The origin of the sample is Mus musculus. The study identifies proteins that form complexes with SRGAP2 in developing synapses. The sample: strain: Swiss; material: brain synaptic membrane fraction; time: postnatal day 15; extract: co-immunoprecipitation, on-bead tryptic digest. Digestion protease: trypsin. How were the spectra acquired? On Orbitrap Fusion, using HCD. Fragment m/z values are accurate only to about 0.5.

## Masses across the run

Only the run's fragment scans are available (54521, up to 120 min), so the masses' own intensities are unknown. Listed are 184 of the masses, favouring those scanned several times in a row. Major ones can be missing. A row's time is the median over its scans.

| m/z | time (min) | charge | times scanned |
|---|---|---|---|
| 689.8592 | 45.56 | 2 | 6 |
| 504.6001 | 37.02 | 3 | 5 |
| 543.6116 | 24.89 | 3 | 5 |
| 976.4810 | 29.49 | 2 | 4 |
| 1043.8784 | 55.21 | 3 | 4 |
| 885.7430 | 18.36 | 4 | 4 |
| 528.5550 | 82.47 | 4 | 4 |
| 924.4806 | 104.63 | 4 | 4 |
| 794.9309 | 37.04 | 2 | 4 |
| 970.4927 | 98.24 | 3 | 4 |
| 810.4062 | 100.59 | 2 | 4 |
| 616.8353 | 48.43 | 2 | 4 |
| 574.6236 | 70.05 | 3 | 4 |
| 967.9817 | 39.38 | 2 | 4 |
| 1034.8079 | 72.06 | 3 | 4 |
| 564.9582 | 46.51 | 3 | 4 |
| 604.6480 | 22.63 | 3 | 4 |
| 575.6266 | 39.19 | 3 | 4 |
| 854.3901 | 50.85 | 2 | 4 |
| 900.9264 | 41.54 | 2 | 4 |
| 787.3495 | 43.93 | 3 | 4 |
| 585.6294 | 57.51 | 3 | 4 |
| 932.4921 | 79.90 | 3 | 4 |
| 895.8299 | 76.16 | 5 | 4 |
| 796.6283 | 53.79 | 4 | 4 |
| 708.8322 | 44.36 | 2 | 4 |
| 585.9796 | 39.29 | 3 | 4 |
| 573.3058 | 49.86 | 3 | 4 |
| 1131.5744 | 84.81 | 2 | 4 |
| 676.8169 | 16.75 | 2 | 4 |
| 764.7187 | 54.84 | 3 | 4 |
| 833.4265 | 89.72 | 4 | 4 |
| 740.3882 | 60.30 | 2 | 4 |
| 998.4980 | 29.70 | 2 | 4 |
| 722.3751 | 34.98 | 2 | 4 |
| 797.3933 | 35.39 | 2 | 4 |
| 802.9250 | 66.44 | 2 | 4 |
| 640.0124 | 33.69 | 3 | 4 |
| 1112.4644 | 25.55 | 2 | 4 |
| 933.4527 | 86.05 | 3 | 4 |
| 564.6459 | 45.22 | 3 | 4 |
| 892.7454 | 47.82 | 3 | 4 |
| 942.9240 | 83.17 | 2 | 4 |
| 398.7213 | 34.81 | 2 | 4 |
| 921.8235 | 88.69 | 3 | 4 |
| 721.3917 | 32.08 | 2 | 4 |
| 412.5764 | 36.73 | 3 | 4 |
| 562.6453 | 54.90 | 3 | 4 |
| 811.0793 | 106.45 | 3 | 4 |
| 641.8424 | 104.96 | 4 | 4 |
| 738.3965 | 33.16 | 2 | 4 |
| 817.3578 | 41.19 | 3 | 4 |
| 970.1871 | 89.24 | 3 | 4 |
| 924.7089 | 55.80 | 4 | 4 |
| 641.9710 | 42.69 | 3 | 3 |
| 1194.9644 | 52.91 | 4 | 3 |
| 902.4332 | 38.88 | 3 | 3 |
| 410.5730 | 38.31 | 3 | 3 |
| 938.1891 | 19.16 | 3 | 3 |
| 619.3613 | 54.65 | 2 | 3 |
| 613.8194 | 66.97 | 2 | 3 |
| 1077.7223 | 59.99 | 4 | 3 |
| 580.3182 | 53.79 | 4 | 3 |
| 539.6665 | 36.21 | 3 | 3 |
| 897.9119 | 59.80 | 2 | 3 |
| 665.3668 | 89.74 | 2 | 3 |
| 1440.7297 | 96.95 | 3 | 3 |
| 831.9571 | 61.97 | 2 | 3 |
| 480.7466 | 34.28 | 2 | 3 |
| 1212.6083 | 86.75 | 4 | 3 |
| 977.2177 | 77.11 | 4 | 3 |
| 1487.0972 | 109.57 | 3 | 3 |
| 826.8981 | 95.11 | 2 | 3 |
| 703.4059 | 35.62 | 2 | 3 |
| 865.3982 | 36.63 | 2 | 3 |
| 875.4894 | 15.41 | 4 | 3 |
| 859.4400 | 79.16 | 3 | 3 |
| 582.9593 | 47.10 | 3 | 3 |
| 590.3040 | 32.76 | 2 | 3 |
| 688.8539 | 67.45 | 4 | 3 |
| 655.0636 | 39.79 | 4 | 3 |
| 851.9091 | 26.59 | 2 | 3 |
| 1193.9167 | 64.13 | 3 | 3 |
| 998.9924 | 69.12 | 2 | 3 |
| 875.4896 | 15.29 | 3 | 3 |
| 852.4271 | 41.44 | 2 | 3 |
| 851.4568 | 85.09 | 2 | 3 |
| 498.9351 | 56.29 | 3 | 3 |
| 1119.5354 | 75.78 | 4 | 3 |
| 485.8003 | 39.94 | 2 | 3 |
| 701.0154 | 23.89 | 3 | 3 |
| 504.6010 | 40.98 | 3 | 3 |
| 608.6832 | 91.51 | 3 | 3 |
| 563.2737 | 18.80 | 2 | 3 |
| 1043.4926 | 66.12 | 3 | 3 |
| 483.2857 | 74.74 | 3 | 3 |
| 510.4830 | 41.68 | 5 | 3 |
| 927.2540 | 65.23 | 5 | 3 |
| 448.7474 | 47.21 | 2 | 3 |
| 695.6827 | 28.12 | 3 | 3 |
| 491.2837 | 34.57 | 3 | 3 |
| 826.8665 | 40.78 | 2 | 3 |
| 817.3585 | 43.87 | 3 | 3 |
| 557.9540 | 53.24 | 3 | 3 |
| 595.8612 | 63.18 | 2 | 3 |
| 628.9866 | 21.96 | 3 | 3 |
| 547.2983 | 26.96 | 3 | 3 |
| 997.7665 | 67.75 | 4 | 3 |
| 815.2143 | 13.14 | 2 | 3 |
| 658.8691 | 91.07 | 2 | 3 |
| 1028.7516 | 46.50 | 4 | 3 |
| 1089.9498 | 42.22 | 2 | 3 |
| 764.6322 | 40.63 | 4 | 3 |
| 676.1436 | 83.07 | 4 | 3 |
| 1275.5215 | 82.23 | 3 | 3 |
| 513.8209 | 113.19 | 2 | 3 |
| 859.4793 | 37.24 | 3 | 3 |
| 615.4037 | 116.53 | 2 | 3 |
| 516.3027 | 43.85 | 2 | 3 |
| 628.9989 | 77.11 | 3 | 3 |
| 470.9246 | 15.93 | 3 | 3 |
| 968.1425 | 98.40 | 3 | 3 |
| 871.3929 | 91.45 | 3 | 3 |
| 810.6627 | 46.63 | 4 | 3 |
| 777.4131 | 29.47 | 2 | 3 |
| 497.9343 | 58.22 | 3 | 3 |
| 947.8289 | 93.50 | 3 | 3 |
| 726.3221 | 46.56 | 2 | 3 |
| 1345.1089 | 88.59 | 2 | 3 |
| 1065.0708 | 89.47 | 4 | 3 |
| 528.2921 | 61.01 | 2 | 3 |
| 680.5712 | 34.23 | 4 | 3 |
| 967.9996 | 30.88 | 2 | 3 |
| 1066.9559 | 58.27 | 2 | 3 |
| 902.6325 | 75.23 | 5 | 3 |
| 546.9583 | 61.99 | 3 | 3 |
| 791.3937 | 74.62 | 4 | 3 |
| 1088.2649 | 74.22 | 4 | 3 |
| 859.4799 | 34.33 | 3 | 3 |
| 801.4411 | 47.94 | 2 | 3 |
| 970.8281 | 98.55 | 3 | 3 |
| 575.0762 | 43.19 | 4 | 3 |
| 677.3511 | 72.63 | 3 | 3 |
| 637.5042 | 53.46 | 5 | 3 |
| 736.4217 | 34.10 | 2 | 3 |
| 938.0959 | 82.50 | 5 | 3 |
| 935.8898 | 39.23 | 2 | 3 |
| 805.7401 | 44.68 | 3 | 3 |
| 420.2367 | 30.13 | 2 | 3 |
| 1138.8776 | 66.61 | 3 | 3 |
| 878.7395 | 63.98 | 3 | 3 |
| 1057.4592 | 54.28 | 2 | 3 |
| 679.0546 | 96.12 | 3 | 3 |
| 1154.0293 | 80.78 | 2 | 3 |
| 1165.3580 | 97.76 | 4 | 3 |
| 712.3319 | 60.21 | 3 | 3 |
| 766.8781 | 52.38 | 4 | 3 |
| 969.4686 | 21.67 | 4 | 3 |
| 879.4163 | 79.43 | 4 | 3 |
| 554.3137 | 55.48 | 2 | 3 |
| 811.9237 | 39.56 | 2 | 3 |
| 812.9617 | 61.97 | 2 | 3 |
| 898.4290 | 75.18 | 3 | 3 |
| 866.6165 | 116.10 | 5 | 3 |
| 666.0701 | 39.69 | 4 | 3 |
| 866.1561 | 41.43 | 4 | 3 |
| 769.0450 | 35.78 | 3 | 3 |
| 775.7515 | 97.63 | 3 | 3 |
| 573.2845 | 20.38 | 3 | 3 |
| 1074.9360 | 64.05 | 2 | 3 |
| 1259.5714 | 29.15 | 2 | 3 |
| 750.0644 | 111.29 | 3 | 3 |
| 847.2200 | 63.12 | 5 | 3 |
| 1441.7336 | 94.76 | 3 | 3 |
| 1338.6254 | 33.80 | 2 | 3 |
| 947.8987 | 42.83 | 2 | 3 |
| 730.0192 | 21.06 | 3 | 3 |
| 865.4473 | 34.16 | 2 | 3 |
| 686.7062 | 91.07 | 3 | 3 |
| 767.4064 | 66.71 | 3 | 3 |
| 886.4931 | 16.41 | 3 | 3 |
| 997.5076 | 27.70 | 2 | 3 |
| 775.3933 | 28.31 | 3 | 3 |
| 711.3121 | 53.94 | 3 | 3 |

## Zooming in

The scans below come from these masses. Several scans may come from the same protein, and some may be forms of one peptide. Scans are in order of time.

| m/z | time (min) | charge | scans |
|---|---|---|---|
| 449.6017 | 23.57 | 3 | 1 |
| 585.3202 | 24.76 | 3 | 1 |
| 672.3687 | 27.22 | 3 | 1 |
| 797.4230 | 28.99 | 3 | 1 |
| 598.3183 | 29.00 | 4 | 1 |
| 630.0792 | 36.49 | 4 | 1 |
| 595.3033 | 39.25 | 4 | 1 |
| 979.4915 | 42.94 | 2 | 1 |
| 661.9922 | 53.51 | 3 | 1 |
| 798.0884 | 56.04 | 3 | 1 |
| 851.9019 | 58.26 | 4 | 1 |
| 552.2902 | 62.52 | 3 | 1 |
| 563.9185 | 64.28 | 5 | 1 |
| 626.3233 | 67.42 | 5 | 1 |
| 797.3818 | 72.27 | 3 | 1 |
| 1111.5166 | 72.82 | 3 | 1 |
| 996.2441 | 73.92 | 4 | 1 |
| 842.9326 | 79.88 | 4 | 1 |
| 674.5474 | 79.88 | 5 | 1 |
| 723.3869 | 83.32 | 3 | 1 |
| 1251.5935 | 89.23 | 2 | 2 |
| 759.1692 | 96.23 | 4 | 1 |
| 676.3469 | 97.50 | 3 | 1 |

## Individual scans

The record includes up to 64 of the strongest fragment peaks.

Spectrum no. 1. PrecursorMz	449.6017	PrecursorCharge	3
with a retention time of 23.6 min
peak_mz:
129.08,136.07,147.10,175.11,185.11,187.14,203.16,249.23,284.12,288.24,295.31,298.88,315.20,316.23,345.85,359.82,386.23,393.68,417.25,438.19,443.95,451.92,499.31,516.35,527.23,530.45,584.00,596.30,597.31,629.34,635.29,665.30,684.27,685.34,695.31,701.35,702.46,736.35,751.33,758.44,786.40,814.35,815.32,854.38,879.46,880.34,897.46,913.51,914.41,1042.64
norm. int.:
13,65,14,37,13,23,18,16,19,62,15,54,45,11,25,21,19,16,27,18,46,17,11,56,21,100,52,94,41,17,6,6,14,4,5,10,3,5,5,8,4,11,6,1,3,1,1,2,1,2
Assignments:
m/z 175.11: y1
m/z 288.24: y2
m/z 417.25: y3
m/z 516.35: y4
m/z 629.34: y5
m/z 315.20: y5^2
m/z 758.44: y6
m/z 295.31: b4^2
m/z 359.82: b5^2
m/z 530.45: b8^2
m/z 499.31: y4-17
m/z 701.35: b5-17
m/z 913.51: b7-17
m/z 1042.64: b8-17
m/z 249.23: a2
m/z 443.95: precursor-18^3
m/z 136.07: imm. Y
m/z 702.46: b5-17 iso1
Call: YLRRELVELR, confident, 99%

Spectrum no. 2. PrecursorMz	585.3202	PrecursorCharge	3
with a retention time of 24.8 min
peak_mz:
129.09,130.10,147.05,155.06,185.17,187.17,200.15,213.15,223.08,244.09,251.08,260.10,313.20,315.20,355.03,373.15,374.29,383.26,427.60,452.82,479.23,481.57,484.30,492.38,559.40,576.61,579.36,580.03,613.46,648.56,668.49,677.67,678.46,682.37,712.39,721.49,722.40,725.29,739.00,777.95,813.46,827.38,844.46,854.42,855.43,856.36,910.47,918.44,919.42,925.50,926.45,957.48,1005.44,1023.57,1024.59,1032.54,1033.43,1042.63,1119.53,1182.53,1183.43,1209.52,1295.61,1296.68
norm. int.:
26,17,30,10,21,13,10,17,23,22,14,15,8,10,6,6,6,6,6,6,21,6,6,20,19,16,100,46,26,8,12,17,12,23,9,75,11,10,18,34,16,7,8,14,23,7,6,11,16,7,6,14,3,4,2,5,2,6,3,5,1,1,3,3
Assignments:
m/z 147.05: y1
m/z 260.10: y2
m/z 373.15: y3
m/z 187.17: y3^2
m/z 492.38: y8^2
m/z 613.46: y10^2
m/z 677.67: y11^2
m/z 721.49: y12^2
m/z 481.57: y12^3
m/z 777.95: y13^2
m/z 813.46: y14^2
m/z 200.15: b2
m/z 313.20: b3
m/z 129.09: y1-18
m/z 484.30: y4-18
m/z 712.39: y12-18^2
m/z 383.26: b4-17
m/z 854.42: b8-18
m/z 682.37: b12-18^2
m/z 739.00: b13-18^2
m/z 579.36: precursor-18^3
Call: QALSEIETRHSEIIK, confident, 99%

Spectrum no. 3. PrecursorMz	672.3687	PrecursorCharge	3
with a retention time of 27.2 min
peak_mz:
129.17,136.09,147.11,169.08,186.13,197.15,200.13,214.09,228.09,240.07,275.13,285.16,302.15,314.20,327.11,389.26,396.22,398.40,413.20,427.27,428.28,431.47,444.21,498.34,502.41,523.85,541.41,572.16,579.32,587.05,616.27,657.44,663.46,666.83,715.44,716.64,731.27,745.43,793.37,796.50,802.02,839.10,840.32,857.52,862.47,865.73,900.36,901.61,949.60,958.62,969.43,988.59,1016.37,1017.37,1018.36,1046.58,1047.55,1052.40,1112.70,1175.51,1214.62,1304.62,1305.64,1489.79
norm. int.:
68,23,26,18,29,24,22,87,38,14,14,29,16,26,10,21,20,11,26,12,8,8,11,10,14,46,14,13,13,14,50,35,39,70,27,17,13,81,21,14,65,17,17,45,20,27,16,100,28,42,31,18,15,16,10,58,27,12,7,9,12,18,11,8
Assignments:
m/z 147.11: y1
m/z 275.13: y2
m/z 389.26: y3
m/z 502.41: y4
m/z 616.27: y5
m/z 715.44: y6
m/z 862.47: y7
m/z 949.60: y8
m/z 1046.58: y9
m/z 523.85: y9^2
m/z 1175.51: y10
m/z 1304.62: y11
m/z 1489.79: y13
m/z 745.43: y13^2
m/z 802.02: y14^2
m/z 901.61: y16^2
m/z 958.62: y17^2
m/z 214.09: b2
m/z 285.16: b3
m/z 413.20: b4
m/z 840.32: b8
m/z 969.43: b9
m/z 129.17: y1-18
m/z 579.32: y10-18^2
m/z 197.15: b2-17
m/z 396.22: b4-17
m/z 186.13: a2
m/z 498.34: a5
m/z 1047.55: y9 iso1
m/z 1305.64: y11 iso1
Call: VNAQIGKEEPSFVNINKK, confident, 99%

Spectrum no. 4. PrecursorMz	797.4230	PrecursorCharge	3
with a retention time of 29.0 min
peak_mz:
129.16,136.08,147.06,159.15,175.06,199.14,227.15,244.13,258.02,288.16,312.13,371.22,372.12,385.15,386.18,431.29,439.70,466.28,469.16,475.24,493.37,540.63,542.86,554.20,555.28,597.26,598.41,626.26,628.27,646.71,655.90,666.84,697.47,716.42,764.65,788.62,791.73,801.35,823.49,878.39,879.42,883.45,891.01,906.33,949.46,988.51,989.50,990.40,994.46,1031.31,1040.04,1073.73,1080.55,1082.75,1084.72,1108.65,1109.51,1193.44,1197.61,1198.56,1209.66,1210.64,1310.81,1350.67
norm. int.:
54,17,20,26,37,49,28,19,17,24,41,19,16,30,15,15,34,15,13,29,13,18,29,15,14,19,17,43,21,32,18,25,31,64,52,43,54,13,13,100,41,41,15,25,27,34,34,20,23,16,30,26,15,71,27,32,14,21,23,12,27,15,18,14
Assignments:
m/z 175.06: y1
m/z 312.13: y2
m/z 626.26: y5
m/z 371.22: y6^2
m/z 878.39: y7
m/z 439.70: y7^2
m/z 949.46: y8
m/z 475.24: y8^2
m/z 1080.55: y9
m/z 540.63: y9^2
m/z 1193.44: y10
m/z 597.26: y10^2
m/z 989.50: y17^2
m/z 1082.75: y18^2
m/z 227.15: b2
m/z 493.37: b8^2
m/z 542.86: b9^2
m/z 1197.61: b10
m/z 1310.81: b11
m/z 655.90: b11^2
m/z 883.45: b15^2
m/z 1040.04: b18^2
m/z 1108.65: b19^2
m/z 1073.73: y18-18^2
m/z 199.14: a2
m/z 385.15: a3
m/z 791.73: precursor-18^3
m/z 159.15: imm. W
m/z 879.42: y7 iso1
m/z 1198.56: b10 iso1
Call: LIWTSNRNVILMAHDGKEHR, confident, 99%

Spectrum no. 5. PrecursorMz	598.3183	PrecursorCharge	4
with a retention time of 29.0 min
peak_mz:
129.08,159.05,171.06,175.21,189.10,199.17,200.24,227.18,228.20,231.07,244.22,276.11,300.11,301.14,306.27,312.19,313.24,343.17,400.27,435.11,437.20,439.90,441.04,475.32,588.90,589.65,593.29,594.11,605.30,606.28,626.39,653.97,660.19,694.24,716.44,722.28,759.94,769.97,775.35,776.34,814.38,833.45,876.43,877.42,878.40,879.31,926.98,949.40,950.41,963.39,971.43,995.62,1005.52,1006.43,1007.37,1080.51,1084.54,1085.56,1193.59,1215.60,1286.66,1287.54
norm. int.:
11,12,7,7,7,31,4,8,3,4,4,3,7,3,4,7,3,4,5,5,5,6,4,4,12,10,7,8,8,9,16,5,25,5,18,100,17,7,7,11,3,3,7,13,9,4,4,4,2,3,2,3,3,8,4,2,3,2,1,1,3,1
Same neutral mass as scan 4, in a different charge state and at about the same time. Recurring here: that scan's y1, y2, y5, y7^2, y8, y8^2, y9 and y10.
Assignments:
m/z 175.21: y1
m/z 312.19: y2
m/z 626.39: y5
m/z 439.90: y7^2
m/z 949.40: y8
m/z 475.32: y8^2
m/z 1080.51: y9
m/z 1193.59: y10
m/z 653.97: y11^2
m/z 660.19: y17^3
m/z 722.28: y18^3
m/z 759.94: y19^3
m/z 227.18: b2
m/z 1084.54: b9
m/z 199.17: a2
m/z 716.44: y18-18^3 or y18-17^3
m/z 159.05: imm. W
m/z 950.41: y8 iso1
m/z 1085.56: b9 iso1
Call: LIWTSNRNVILMAHDGKEHR, confident, 99%

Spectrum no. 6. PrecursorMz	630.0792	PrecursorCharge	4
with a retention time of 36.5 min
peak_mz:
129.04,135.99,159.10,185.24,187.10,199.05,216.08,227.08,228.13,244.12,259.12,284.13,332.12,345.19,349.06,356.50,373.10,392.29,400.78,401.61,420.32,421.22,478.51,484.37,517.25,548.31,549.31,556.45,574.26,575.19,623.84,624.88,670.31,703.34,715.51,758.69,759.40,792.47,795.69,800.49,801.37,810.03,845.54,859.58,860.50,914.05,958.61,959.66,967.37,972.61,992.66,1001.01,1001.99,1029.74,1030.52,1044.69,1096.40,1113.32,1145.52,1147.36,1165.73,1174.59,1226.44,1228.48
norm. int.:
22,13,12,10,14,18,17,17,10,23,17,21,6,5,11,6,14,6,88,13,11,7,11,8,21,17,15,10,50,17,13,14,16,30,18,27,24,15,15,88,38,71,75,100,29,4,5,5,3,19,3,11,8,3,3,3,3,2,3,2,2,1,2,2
Assignments:
m/z 349.06: y3
m/z 420.32: y4
m/z 517.25: y5
m/z 259.12: y5^2
m/z 574.26: y6
m/z 703.34: y7
m/z 800.49: y8
m/z 400.78: y8^2
m/z 244.12: b2
m/z 373.10: b3
m/z 187.10: b3^2
m/z 759.40: b14^2
m/z 810.03: b15^2
m/z 859.58: b16^2
m/z 972.61: b18^2
m/z 1001.01: b19^2
m/z 332.12: y3-17
m/z 216.08: a2
m/z 345.19: a3
m/z 159.10: imm. W
m/z 575.19: y6 iso1
m/z 801.37: y8 iso1
Call: GWELPGGRPRQPVSTVPEGPASSR, fairly confident, 90%

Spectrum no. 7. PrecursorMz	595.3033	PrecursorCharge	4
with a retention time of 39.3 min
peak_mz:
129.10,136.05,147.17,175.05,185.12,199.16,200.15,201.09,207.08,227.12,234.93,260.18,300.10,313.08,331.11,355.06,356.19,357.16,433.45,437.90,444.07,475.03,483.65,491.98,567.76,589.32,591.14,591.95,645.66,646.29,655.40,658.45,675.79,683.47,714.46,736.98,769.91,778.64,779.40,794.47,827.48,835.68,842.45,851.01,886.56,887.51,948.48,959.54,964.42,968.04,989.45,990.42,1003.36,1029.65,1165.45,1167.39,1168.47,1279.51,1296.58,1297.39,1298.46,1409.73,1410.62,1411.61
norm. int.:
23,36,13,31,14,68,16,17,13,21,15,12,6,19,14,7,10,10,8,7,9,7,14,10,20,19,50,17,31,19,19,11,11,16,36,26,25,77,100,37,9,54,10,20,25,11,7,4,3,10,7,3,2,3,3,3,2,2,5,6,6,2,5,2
Assignments:
m/z 355.06: y6^2
m/z 433.45: y7^2
m/z 655.40: y11^2
m/z 736.98: y12^2
m/z 491.98: y12^3
m/z 794.47: y13^2
m/z 851.01: y14^2
m/z 567.76: y14^3
m/z 886.56: y15^2
m/z 968.04: y16^2
m/z 645.66: y16^3
m/z 444.07: b4
m/z 835.68: b14^2
m/z 948.48: y8-18
m/z 185.12: b2-18
m/z 589.32: b5-18
m/z 175.05: y1 or a2
m/z 313.08: b3-18 or y2-18
m/z 331.11: b3 or y2
m/z 683.47: y17^3 or b18^3
m/z 136.05: imm. Y
Call: DSQLYALDYETLTRPHSGRR, confident, 99%

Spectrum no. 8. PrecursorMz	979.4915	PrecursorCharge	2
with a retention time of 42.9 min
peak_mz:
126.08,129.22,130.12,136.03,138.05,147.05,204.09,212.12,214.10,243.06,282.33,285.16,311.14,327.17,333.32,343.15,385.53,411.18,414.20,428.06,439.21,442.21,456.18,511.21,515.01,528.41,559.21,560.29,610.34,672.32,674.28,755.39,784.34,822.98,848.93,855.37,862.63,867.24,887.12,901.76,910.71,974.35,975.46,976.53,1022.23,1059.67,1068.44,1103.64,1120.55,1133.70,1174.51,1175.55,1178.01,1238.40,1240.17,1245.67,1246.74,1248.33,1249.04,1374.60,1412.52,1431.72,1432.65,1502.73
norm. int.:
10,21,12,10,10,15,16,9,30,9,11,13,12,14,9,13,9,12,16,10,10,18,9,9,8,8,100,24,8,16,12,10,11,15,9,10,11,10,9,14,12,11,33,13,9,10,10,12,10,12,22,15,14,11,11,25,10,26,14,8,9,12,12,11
Assignments:
m/z 147.05: y1
m/z 333.32: y3
m/z 559.21: y5
m/z 672.32: y6
m/z 975.46: y9
m/z 1103.64: y10
m/z 1174.51: y11
m/z 1245.67: y12
m/z 1374.60: y13
m/z 1431.72: y14
m/z 1502.73: y15
m/z 214.10: b2
m/z 327.17: b3
m/z 456.18: b4
m/z 784.34: b8
m/z 855.37: b9
m/z 439.21: b4-17
m/z 560.29: y5 iso1
m/z 976.53: y9 iso1
m/z 1175.55: y11 iso1
m/z 1246.74: y12 iso1
m/z 1432.65: y14 iso1
Call: VNLEAGEAAQSSEIPESVK, confident, 99%

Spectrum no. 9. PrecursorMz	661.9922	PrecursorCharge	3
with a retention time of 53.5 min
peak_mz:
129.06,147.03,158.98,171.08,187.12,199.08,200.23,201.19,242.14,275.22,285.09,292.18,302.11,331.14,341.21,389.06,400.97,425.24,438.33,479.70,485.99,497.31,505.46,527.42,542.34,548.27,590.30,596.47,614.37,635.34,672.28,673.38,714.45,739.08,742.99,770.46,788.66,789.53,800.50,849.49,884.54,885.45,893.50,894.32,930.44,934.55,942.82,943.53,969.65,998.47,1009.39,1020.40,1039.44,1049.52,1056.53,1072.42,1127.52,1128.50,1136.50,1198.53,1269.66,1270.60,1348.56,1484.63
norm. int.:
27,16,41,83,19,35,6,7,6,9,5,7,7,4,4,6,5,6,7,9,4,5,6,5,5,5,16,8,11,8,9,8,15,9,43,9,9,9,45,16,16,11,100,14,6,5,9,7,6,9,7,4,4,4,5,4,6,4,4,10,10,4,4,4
Assignments:
m/z 147.03: y1
m/z 275.22: y2
m/z 438.33: y3
m/z 714.45: y5
m/z 998.47: y7
m/z 1127.52: y8
m/z 1198.53: y9
m/z 1269.66: y10
m/z 635.34: y10^2
m/z 1484.63: y12
m/z 742.99: y12^2
m/z 800.50: y13^2
m/z 893.50: y14^2
m/z 942.82: y15^2
m/z 199.08: b2
m/z 129.06: y1-18
m/z 884.54: y14-18^2
m/z 171.08: a2
m/z 158.98: imm. W
m/z 1128.50: y8 iso1
Call: VVWDSQAAEHFFEYKK, confident, 99%

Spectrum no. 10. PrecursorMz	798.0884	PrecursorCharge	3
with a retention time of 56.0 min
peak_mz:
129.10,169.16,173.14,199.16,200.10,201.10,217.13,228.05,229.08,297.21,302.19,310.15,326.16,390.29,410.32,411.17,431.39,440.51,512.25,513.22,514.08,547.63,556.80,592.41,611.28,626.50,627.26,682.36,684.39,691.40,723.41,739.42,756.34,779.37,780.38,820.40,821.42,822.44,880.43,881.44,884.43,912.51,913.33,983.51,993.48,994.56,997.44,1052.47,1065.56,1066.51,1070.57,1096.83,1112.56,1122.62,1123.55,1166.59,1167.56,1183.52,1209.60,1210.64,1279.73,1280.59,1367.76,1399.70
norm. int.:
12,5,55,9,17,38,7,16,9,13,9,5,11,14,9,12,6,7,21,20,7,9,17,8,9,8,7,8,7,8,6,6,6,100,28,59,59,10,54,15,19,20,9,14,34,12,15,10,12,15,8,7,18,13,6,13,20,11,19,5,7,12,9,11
Assignments: no assignments
Call: no confident match

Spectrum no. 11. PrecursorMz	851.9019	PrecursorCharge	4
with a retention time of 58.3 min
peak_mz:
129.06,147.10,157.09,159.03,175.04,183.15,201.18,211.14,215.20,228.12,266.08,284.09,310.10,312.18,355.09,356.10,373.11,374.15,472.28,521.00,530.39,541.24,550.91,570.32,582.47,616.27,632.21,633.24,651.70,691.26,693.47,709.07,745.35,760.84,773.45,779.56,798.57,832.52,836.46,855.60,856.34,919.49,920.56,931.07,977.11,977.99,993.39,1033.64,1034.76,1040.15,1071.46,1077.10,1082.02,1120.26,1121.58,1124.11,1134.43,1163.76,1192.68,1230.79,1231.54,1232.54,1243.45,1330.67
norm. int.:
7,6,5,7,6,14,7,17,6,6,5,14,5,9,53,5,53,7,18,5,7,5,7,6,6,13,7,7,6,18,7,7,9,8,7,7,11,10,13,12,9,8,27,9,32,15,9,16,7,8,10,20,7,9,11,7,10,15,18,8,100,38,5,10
Assignments:
m/z 175.04: y1
m/z 836.46: y7
m/z 798.57: y14^2
m/z 920.56: y16^2
m/z 977.11: y17^2
m/z 1033.64: y18^2
m/z 1077.10: y19^2
m/z 1192.68: y22^2
m/z 1243.45: y23^2
m/z 632.21: b6
m/z 745.35: b7
m/z 373.11: b7^2
m/z 832.52: b8
m/z 919.49: b9
m/z 157.09: y1-18
m/z 616.27: y5-18
m/z 129.06: a1
Call: RLSTSSLSSTGSSSLLEDSEDDLLSDSESRSR with an M+1 precursor, fairly confident, 90%

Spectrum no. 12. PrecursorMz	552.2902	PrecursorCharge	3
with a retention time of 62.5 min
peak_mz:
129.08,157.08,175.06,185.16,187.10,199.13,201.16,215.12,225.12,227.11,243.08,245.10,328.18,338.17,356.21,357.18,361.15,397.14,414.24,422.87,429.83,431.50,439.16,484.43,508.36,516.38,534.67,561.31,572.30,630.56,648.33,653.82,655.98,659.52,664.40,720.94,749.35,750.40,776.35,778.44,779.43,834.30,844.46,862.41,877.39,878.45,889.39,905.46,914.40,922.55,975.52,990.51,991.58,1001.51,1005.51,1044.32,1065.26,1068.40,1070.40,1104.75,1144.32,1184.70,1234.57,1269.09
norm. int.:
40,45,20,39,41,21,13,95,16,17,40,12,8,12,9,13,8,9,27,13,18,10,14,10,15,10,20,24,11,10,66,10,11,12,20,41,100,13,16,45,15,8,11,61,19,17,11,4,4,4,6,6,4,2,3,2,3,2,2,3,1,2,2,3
Assignments:
m/z 175.06: y1
m/z 1070.40: y8
m/z 664.40: y10^2
m/z 720.94: y11^2
m/z 778.44: y12^2
m/z 215.12: b2
m/z 328.18: b3
m/z 431.50: b7^2
m/z 990.51: b8
m/z 1104.75: b9
m/z 157.08: y1-18
m/z 648.33: y5-17
m/z 776.35: y6-18
m/z 187.10: a2
m/z 991.58: b8 iso1
Call: VDLTRYLENQTFR, confident, 99%

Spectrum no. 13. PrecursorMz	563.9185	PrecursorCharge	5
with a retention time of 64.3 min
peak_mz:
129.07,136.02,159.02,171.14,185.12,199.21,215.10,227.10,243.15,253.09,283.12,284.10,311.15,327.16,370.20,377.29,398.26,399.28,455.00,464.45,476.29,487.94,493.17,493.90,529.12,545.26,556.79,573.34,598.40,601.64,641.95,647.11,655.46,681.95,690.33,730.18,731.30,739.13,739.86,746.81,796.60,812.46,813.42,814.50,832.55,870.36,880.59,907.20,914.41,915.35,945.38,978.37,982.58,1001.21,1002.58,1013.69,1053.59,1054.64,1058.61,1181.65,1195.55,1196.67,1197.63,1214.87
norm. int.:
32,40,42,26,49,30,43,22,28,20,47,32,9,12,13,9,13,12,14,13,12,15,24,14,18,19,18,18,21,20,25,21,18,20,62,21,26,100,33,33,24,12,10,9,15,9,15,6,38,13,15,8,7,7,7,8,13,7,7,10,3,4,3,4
Assignments:
m/z 476.29: y4
m/z 945.38: y8
m/z 1058.61: y9
m/z 1195.55: y10
m/z 598.40: y10^2
m/z 690.33: y12^2
m/z 739.13: y13^2
m/z 493.17: y13^3
m/z 880.59: y15^2
m/z 1001.21: y18^2
m/z 243.15: b2
m/z 129.07: y1-18
m/z 907.20: y16-18^2
m/z 215.10: a2
m/z 159.02: imm. W
Call: LELETVKAVAPWPALHININKAEEK with an M+2 precursor, fairly confident, 90%

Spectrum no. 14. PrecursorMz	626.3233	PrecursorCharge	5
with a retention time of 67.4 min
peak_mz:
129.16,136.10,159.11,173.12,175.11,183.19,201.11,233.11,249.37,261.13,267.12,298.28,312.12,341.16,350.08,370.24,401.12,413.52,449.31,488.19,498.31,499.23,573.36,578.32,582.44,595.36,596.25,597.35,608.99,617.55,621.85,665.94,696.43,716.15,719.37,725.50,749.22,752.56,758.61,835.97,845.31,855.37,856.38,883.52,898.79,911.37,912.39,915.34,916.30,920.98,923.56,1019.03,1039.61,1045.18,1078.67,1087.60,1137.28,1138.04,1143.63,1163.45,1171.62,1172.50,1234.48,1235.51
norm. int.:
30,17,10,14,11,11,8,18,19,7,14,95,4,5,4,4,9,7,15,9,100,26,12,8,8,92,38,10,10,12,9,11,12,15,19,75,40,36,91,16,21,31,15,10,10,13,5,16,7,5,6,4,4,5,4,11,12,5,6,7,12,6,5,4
Assignments:
m/z 175.11: y1
m/z 401.12: y3
m/z 201.11: y3^2
m/z 498.31: y4
m/z 595.36: y5
m/z 298.28: y5^2
m/z 855.37: y7
m/z 883.52: y15^2
m/z 267.12: b2
m/z 915.34: b8
m/z 1163.45: b10
m/z 582.44: b10^2
m/z 1234.48: b11
m/z 696.43: b18^3
m/z 1087.60: b19^2
m/z 725.50: b19^3
m/z 1137.28: b20^2
m/z 1078.67: b19-18^2
m/z 578.32: y5-17 or y10^2
m/z 758.61: b20^3 or y6
m/z 136.10: imm. Y
m/z 499.23: y4 iso1
m/z 856.38: y7 iso1
m/z 916.30: b8 iso1
m/z 1235.51: b11 iso1
Call: HEEEAFTAFTAKPEDRLNSVPYPPLLR, confident, 99%

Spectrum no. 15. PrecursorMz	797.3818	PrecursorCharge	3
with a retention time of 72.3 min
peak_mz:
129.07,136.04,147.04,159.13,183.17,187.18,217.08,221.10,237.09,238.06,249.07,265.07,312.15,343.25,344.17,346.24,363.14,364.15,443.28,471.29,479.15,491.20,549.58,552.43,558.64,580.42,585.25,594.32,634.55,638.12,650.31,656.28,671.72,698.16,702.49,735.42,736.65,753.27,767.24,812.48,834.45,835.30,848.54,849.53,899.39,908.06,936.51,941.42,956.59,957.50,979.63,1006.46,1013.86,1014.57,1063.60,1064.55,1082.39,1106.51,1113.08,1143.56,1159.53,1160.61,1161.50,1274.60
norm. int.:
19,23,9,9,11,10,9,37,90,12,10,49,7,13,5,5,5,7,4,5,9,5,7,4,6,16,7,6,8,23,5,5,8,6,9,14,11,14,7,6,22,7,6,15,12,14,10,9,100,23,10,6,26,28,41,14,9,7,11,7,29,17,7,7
Assignments:
m/z 147.04: y1
m/z 650.31: y5
m/z 1159.53: y10
m/z 580.42: y10^2
m/z 1274.60: y11
m/z 702.49: y12^2
m/z 834.45: y14^2
m/z 908.06: y15^2
m/z 956.59: y16^2
m/z 1063.60: y18^2
m/z 265.07: b2
m/z 364.15: b3
m/z 479.15: b4
m/z 129.07: y1-18
m/z 346.24: b3-18
m/z 812.48: b14-18^2
m/z 237.09: a2
m/z 638.12: y11^2 or y16^3
m/z 1013.86: b17^2 or y17^2
m/z 136.04: imm. Y
m/z 1160.61: y10 iso1
Call: TYVDPFTYEDPNQAVREFAK, confident, 99%

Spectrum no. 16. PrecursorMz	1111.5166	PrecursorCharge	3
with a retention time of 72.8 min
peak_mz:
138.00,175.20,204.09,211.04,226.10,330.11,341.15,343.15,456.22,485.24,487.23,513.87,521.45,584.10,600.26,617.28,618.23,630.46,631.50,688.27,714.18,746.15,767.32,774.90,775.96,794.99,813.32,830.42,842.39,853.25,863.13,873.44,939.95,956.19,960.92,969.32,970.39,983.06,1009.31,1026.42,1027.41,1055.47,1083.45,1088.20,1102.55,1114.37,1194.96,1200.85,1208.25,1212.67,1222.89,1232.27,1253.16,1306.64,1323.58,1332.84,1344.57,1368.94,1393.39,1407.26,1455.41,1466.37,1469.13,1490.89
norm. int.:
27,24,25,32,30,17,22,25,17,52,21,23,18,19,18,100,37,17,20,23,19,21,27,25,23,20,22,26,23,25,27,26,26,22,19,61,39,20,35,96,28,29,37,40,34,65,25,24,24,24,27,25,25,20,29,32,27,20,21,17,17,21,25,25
Assignments:
m/z 175.20: y1
m/z 617.28: y5
m/z 688.27: y6
m/z 969.32: y9
m/z 485.24: y9^2
m/z 1026.42: y10
m/z 513.87: y10^2
m/z 1212.67: y12
m/z 487.23: b4
m/z 600.26: b5
m/z 714.18: b6
m/z 842.39: b7
m/z 1055.47: b9
m/z 1344.57: b12
m/z 774.90: b14^2
m/z 1407.26: b27^2
m/z 226.10: b2-17
m/z 341.15: b3-17
m/z 330.11: a3
m/z 1323.58: y13-17 or b25^2
m/z 618.23: y5 iso1
m/z 970.39: y9 iso1
m/z 1027.41: y10 iso1
Call: NQDEINKNVMSAFGLTDDQVSGPPSAPTEDR, confident, 99%

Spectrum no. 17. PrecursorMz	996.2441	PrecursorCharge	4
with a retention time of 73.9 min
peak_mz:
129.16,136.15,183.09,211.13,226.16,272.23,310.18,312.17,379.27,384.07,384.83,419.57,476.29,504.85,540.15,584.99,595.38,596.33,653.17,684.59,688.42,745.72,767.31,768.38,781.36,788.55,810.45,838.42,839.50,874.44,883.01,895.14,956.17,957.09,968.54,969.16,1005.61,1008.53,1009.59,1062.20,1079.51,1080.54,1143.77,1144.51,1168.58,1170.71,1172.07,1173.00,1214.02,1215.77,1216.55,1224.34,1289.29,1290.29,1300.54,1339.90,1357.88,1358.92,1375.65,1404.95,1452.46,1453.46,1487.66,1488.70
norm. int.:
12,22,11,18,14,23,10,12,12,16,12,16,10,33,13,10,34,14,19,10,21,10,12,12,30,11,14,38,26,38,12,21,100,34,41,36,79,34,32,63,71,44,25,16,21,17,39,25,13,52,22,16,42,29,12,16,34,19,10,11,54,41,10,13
Assignments:
m/z 272.23: y2
m/z 595.38: y12^2
m/z 1375.65: y14
m/z 688.42: y14^2
m/z 781.36: y16^2
m/z 874.44: y18^2
m/z 956.17: y19^2
m/z 1005.61: y20^2
m/z 1062.20: y21^2
m/z 1143.77: y22^2
m/z 1172.07: y23^2
m/z 1215.77: y24^2
m/z 1289.29: y25^2
m/z 1452.46: y29^2
m/z 968.54: y29^3
m/z 1487.66: y30^2
m/z 379.27: b4
m/z 767.31: b7
m/z 838.42: b8
m/z 419.57: b8^2
m/z 1008.53: b10
m/z 504.85: b10^2
m/z 1079.51: b11
m/z 540.15: b11^2
m/z 1144.51: b23-18^2
m/z 810.45: a8
m/z 384.07: b7^2 or y3-17
m/z 476.29: b5 or b9^2
m/z 653.17: b14^2 or y13^2
m/z 1339.90: y26^2 or b27^2
m/z 136.15: imm. Y
m/z 839.50: b8 iso1
m/z 1080.54: b11 iso1
Call: LHGAPQYALGAPGATFSGYLVYADADADAPARGPAAPEPR, confident, 99%

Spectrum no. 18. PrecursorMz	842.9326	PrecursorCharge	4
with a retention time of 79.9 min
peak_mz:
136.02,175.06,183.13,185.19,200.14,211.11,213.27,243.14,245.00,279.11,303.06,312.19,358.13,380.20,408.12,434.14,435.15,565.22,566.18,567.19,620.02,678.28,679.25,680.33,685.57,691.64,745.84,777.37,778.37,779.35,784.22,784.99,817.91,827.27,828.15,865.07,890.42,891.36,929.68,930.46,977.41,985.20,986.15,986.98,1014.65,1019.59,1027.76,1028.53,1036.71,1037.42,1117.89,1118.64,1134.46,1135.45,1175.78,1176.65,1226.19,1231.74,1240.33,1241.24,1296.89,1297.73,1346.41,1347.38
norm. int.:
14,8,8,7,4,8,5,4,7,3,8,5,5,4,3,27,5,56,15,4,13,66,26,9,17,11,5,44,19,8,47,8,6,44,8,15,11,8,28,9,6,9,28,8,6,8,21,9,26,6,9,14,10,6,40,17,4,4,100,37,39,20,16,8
Assignments:
m/z 175.06: y1
m/z 303.06: y2
m/z 434.14: y3
m/z 565.22: y4
m/z 678.28: y5
m/z 777.37: y6
m/z 890.42: y7
m/z 1019.59: y8
m/z 1134.46: y9
m/z 200.14: b2
m/z 929.68: b16^2
m/z 620.02: b16^3
m/z 986.15: b17^2
m/z 1036.71: b18^2
m/z 691.64: b18^3
m/z 1117.89: b19^2
m/z 1175.78: b20^2
m/z 784.22: b20^3
m/z 1240.33: b21^2
m/z 827.27: b21^3
m/z 1296.89: b22^2
m/z 865.07: b22^3
m/z 1346.41: b23^2
m/z 183.13: b2-17
m/z 1027.76: b18-18^2
m/z 136.02: imm. Y
m/z 435.15: y3 iso1
m/z 566.18: y4 iso1
m/z 679.25: y5 iso1
m/z 778.37: y6 iso1
m/z 891.36: y7 iso1
m/z 1135.45: y9 iso1
Call: AQLGEDIRRIPIHNEDITYDELVLMMQR, fairly confident, 90%

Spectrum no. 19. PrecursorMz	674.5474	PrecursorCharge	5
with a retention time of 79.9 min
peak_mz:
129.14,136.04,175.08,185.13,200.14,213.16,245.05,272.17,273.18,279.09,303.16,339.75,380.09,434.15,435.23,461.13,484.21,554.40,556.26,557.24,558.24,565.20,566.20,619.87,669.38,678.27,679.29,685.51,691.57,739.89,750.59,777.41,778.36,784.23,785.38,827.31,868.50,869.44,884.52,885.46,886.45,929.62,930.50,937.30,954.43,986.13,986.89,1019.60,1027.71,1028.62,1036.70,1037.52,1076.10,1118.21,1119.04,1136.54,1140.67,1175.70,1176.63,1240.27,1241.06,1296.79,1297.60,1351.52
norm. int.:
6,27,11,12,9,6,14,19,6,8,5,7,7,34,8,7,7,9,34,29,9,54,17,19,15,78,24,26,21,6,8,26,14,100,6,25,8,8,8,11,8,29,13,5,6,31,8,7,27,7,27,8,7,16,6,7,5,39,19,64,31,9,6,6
The same neutral mass as scan 18, in a different charge state and at about the same time. Shared peaks include that scan's b21^3, b22^2, y1, y2, y3, y4, y5 and y6.
Assignments:
m/z 175.08: y1
m/z 303.16: y2
m/z 434.15: y3
m/z 565.20: y4
m/z 678.27: y5
m/z 339.75: y5^2
m/z 777.41: y6
m/z 200.14: b2
m/z 750.59: b13^2
m/z 929.62: b16^2
m/z 986.13: b17^2
m/z 1036.70: b18^2
m/z 691.57: b18^3
m/z 1118.21: b19^2
m/z 1175.70: b20^2
m/z 784.23: b20^3
m/z 1240.27: b21^2
m/z 827.31: b21^3
m/z 1296.79: b22^2
m/z 869.44: y14-18^2
m/z 1027.71: b18-18^2
m/z 136.04: imm. Y
m/z 435.23: y3 iso1
m/z 566.20: y4 iso1
m/z 679.29: y5 iso1
m/z 778.36: y6 iso1
Call: AQLGEDIRRIPIHNEDITYDELVLMMQR, confident, 99%

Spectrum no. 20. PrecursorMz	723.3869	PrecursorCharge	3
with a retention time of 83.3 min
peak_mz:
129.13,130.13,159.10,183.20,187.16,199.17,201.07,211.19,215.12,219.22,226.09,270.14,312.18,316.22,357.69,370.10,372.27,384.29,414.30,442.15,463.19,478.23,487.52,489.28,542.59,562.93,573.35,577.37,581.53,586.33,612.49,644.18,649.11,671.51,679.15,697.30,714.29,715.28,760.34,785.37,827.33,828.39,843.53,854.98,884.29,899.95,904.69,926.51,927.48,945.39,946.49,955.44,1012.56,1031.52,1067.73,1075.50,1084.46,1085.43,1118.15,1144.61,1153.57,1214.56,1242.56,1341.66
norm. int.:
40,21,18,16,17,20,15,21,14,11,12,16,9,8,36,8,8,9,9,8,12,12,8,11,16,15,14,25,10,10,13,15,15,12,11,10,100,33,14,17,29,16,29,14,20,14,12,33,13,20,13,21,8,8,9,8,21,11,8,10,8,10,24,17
Assignments:
m/z 489.28: y3
m/z 714.29: y5
m/z 357.69: y5^2
m/z 827.33: y6
m/z 414.30: y6^2
m/z 926.51: y7
m/z 442.15: b4
m/z 785.37: b7
m/z 884.29: b8
m/z 955.44: b9
m/z 478.23: b9^2
m/z 586.33: b11^2
m/z 1242.56: b12
m/z 1341.66: b13
m/z 671.51: b13^2
m/z 697.30: y5-17
m/z 577.37: b11-18^2
m/z 201.07: a2
m/z 542.59: y9^2 or b10^2
m/z 1084.46: b10 or y9
m/z 159.10: imm. W
m/z 715.28: y5 iso1
m/z 828.39: y6 iso1
m/z 927.48: y7 iso1
Call: DIGRLTEVAESAVIPQWQR, confident, 99%

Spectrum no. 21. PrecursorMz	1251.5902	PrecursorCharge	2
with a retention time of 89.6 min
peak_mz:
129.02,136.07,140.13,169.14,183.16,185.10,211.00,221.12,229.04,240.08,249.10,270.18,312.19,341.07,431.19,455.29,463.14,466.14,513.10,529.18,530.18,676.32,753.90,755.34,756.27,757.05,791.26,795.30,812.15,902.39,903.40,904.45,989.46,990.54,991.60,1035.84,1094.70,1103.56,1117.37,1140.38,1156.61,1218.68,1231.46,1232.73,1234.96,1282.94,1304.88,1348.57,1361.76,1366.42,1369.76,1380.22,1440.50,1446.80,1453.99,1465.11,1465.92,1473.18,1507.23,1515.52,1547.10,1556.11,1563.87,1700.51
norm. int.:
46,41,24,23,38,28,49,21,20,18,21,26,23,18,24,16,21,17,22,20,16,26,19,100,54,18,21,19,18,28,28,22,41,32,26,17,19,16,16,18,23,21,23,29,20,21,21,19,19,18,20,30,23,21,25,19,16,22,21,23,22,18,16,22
Assignments:
m/z 529.18: y5
m/z 755.34: y7
m/z 902.39: y8
m/z 989.46: y9
m/z 1231.46: y11
m/z 185.10: b2
m/z 463.14: b4
m/z 812.15: b7
m/z 270.18: y2-18
m/z 455.29: y4-17
m/z 136.07: imm. Y
m/z 756.27: y7 iso1
m/z 990.54: y9 iso1
Call: ALYDYEGQTDDELSFPEGAIIR, fairly confident, 90%

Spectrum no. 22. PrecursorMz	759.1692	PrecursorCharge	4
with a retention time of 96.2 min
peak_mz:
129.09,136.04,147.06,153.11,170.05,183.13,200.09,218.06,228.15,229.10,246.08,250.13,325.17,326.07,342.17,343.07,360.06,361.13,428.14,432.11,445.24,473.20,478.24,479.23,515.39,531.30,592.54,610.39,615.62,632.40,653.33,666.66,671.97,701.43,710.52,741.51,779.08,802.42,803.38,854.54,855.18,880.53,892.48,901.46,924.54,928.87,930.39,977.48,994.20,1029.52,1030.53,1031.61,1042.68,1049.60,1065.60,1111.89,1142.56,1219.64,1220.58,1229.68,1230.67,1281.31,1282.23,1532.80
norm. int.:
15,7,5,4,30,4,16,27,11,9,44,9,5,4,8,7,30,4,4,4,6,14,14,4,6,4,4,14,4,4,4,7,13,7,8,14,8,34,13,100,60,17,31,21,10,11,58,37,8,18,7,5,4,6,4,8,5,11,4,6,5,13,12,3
Assignments:
m/z 147.06: y1
m/z 478.24: y4
m/z 802.42: y7
m/z 901.46: y8
m/z 1029.52: y9
m/z 515.39: y9^2
m/z 1142.56: y10
m/z 1229.68: y11
m/z 671.97: y12^2
m/z 1111.89: y20^2
m/z 741.51: y20^3
m/z 779.08: y21^3
m/z 1281.31: y23^2
m/z 854.54: y23^3
m/z 892.48: y24^3
m/z 930.39: y25^3
m/z 246.08: b2
m/z 360.06: b3
m/z 473.20: b4
m/z 1065.60: b9
m/z 129.09: y1-18
m/z 228.15: b2-18
m/z 342.17: b3-18
m/z 218.06: a2
m/z 445.24: a4
m/z 361.13: b3 iso1
m/z 479.23: y4 iso1
m/z 803.38: y7 iso1
m/z 1030.53: y9 iso1
m/z 1230.67: y11 iso1
Call: NMNLPEIPRNINIGDISIKVPNLPSFK, confident, 99%

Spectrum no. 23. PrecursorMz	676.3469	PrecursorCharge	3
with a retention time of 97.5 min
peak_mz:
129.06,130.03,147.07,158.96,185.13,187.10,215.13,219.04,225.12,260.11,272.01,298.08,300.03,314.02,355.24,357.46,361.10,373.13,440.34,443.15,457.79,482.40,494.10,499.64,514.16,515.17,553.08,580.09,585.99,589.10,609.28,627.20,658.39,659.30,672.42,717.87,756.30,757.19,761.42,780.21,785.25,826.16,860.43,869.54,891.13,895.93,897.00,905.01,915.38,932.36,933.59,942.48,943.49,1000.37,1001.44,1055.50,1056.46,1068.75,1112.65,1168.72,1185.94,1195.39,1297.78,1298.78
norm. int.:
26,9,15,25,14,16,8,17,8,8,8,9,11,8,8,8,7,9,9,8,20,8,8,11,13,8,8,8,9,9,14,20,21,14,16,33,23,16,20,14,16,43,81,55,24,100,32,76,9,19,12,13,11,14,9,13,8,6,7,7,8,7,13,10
Assignments:
m/z 219.04: y2
m/z 443.15: b4
m/z 514.16: b5
m/z 627.20: b6
m/z 314.02: b6^2
m/z 756.30: b7
m/z 942.48: b8
m/z 1055.50: b9
m/z 1168.72: b10
m/z 1297.78: b11
m/z 717.87: b12^2
m/z 761.42: b13^2
m/z 826.16: b14^2
m/z 869.54: b15^2
m/z 580.09: b15^3
m/z 905.01: b16^2
m/z 272.01: y3-18
m/z 355.24: b3-17
m/z 609.28: b6-18
m/z 860.43: b15-18^2
m/z 895.93: b16-18^2
m/z 158.96: imm. W
m/z 1056.46: b9 iso1
m/z 1298.78: b11 iso1
Call: KGWAAIEWIIEHSESAIS, confident, 99%

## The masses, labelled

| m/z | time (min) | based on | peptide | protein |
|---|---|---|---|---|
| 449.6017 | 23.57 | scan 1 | YLRRELVELR | Tfg |
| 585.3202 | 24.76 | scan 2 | QALSEIETRHSEIIK | Stx1a |
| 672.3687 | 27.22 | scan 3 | VNAQIGKEEPSFVNINKK | Epb41l4b |
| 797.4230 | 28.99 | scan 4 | LIWTSNRNVILMAHDGKEHR | Wdr7 |
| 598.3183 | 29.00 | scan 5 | LIWTSNRNVILMAHDGKEHR | Wdr7 |
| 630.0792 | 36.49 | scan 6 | GWELPGGRPRQPVSTVPEGPASSR | Ajm1 |
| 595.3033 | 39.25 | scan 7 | DSQLYALDYETLTRPHSGRR | Mrps34 |
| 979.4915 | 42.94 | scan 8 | VNLEAGEAAQSSEIPESVK | Pnma8a |
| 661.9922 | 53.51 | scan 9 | VVWDSQAAEHFFEYKK | Chid1 |
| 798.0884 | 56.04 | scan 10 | unknown | - |
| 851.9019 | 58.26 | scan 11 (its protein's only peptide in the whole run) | RLSTSSLSSTGSSSLLEDSEDDLLSDSESRSR with an M+1 precursor | Itpka (rests on one peptide) |
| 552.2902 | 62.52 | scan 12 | VDLTRYLENQTFR | Kif2a |
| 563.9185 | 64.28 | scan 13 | LELETVKAVAPWPALHININKAEEK with an M+2 precursor | Epb41l4b |
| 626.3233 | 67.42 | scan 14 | HEEEAFTAFTAKPEDRLNSVPYPPLLR | Mrps34 |
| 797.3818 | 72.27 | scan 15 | TYVDPFTYEDPNQAVREFAK | Epha4 |
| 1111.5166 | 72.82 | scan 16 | NQDEINKNVMSAFGLTDDQVSGPPSAPTEDR | Tfg |
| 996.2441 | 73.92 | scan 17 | LHGAPQYALGAPGATFSGYLVYADADADAPARGPAAPEPR | C1qtnf4 |
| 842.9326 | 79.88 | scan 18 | AQLGEDIRRIPIHNEDITYDELVLMMQR | Tfg |
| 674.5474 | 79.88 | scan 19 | AQLGEDIRRIPIHNEDITYDELVLMMQR | Tfg |
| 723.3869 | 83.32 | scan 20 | DIGRLTEVAESAVIPQWQR | Aars2 |
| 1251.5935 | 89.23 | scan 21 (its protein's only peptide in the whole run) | ALYDYEGQTDDELSFPEGAIIR | Fchsd2 (rests on one peptide) |
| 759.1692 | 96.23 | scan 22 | NMNLPEIPRNINIGDISIKVPNLPSFK | Ap3s1 |
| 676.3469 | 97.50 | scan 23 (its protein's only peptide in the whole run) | KGWAAIEWIIEHSESAIS | Prelid3a (rests on one peptide) |

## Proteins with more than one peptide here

- Scans 1, 16, 18 and 19: 3 peptides of TFG protein (Tfg, Q9Z1A1). These scans cover residues 15-42, 104-113 and 174-204 of its 397 residues.
- Scans 3 and 13: 2 peptides of Erythrocyte membrane protein band 4.1 like 4b (Epb41l4b, A2ALK6). These scans cover residues 559-583 and 618-635 of its 899 residues.
- Scans 7 and 14: 2 peptides of Small ribosomal subunit protein mS34 (Mrps34, Q9JIK9). These scans cover residues 30-49 and 145-171 of its 218 residues.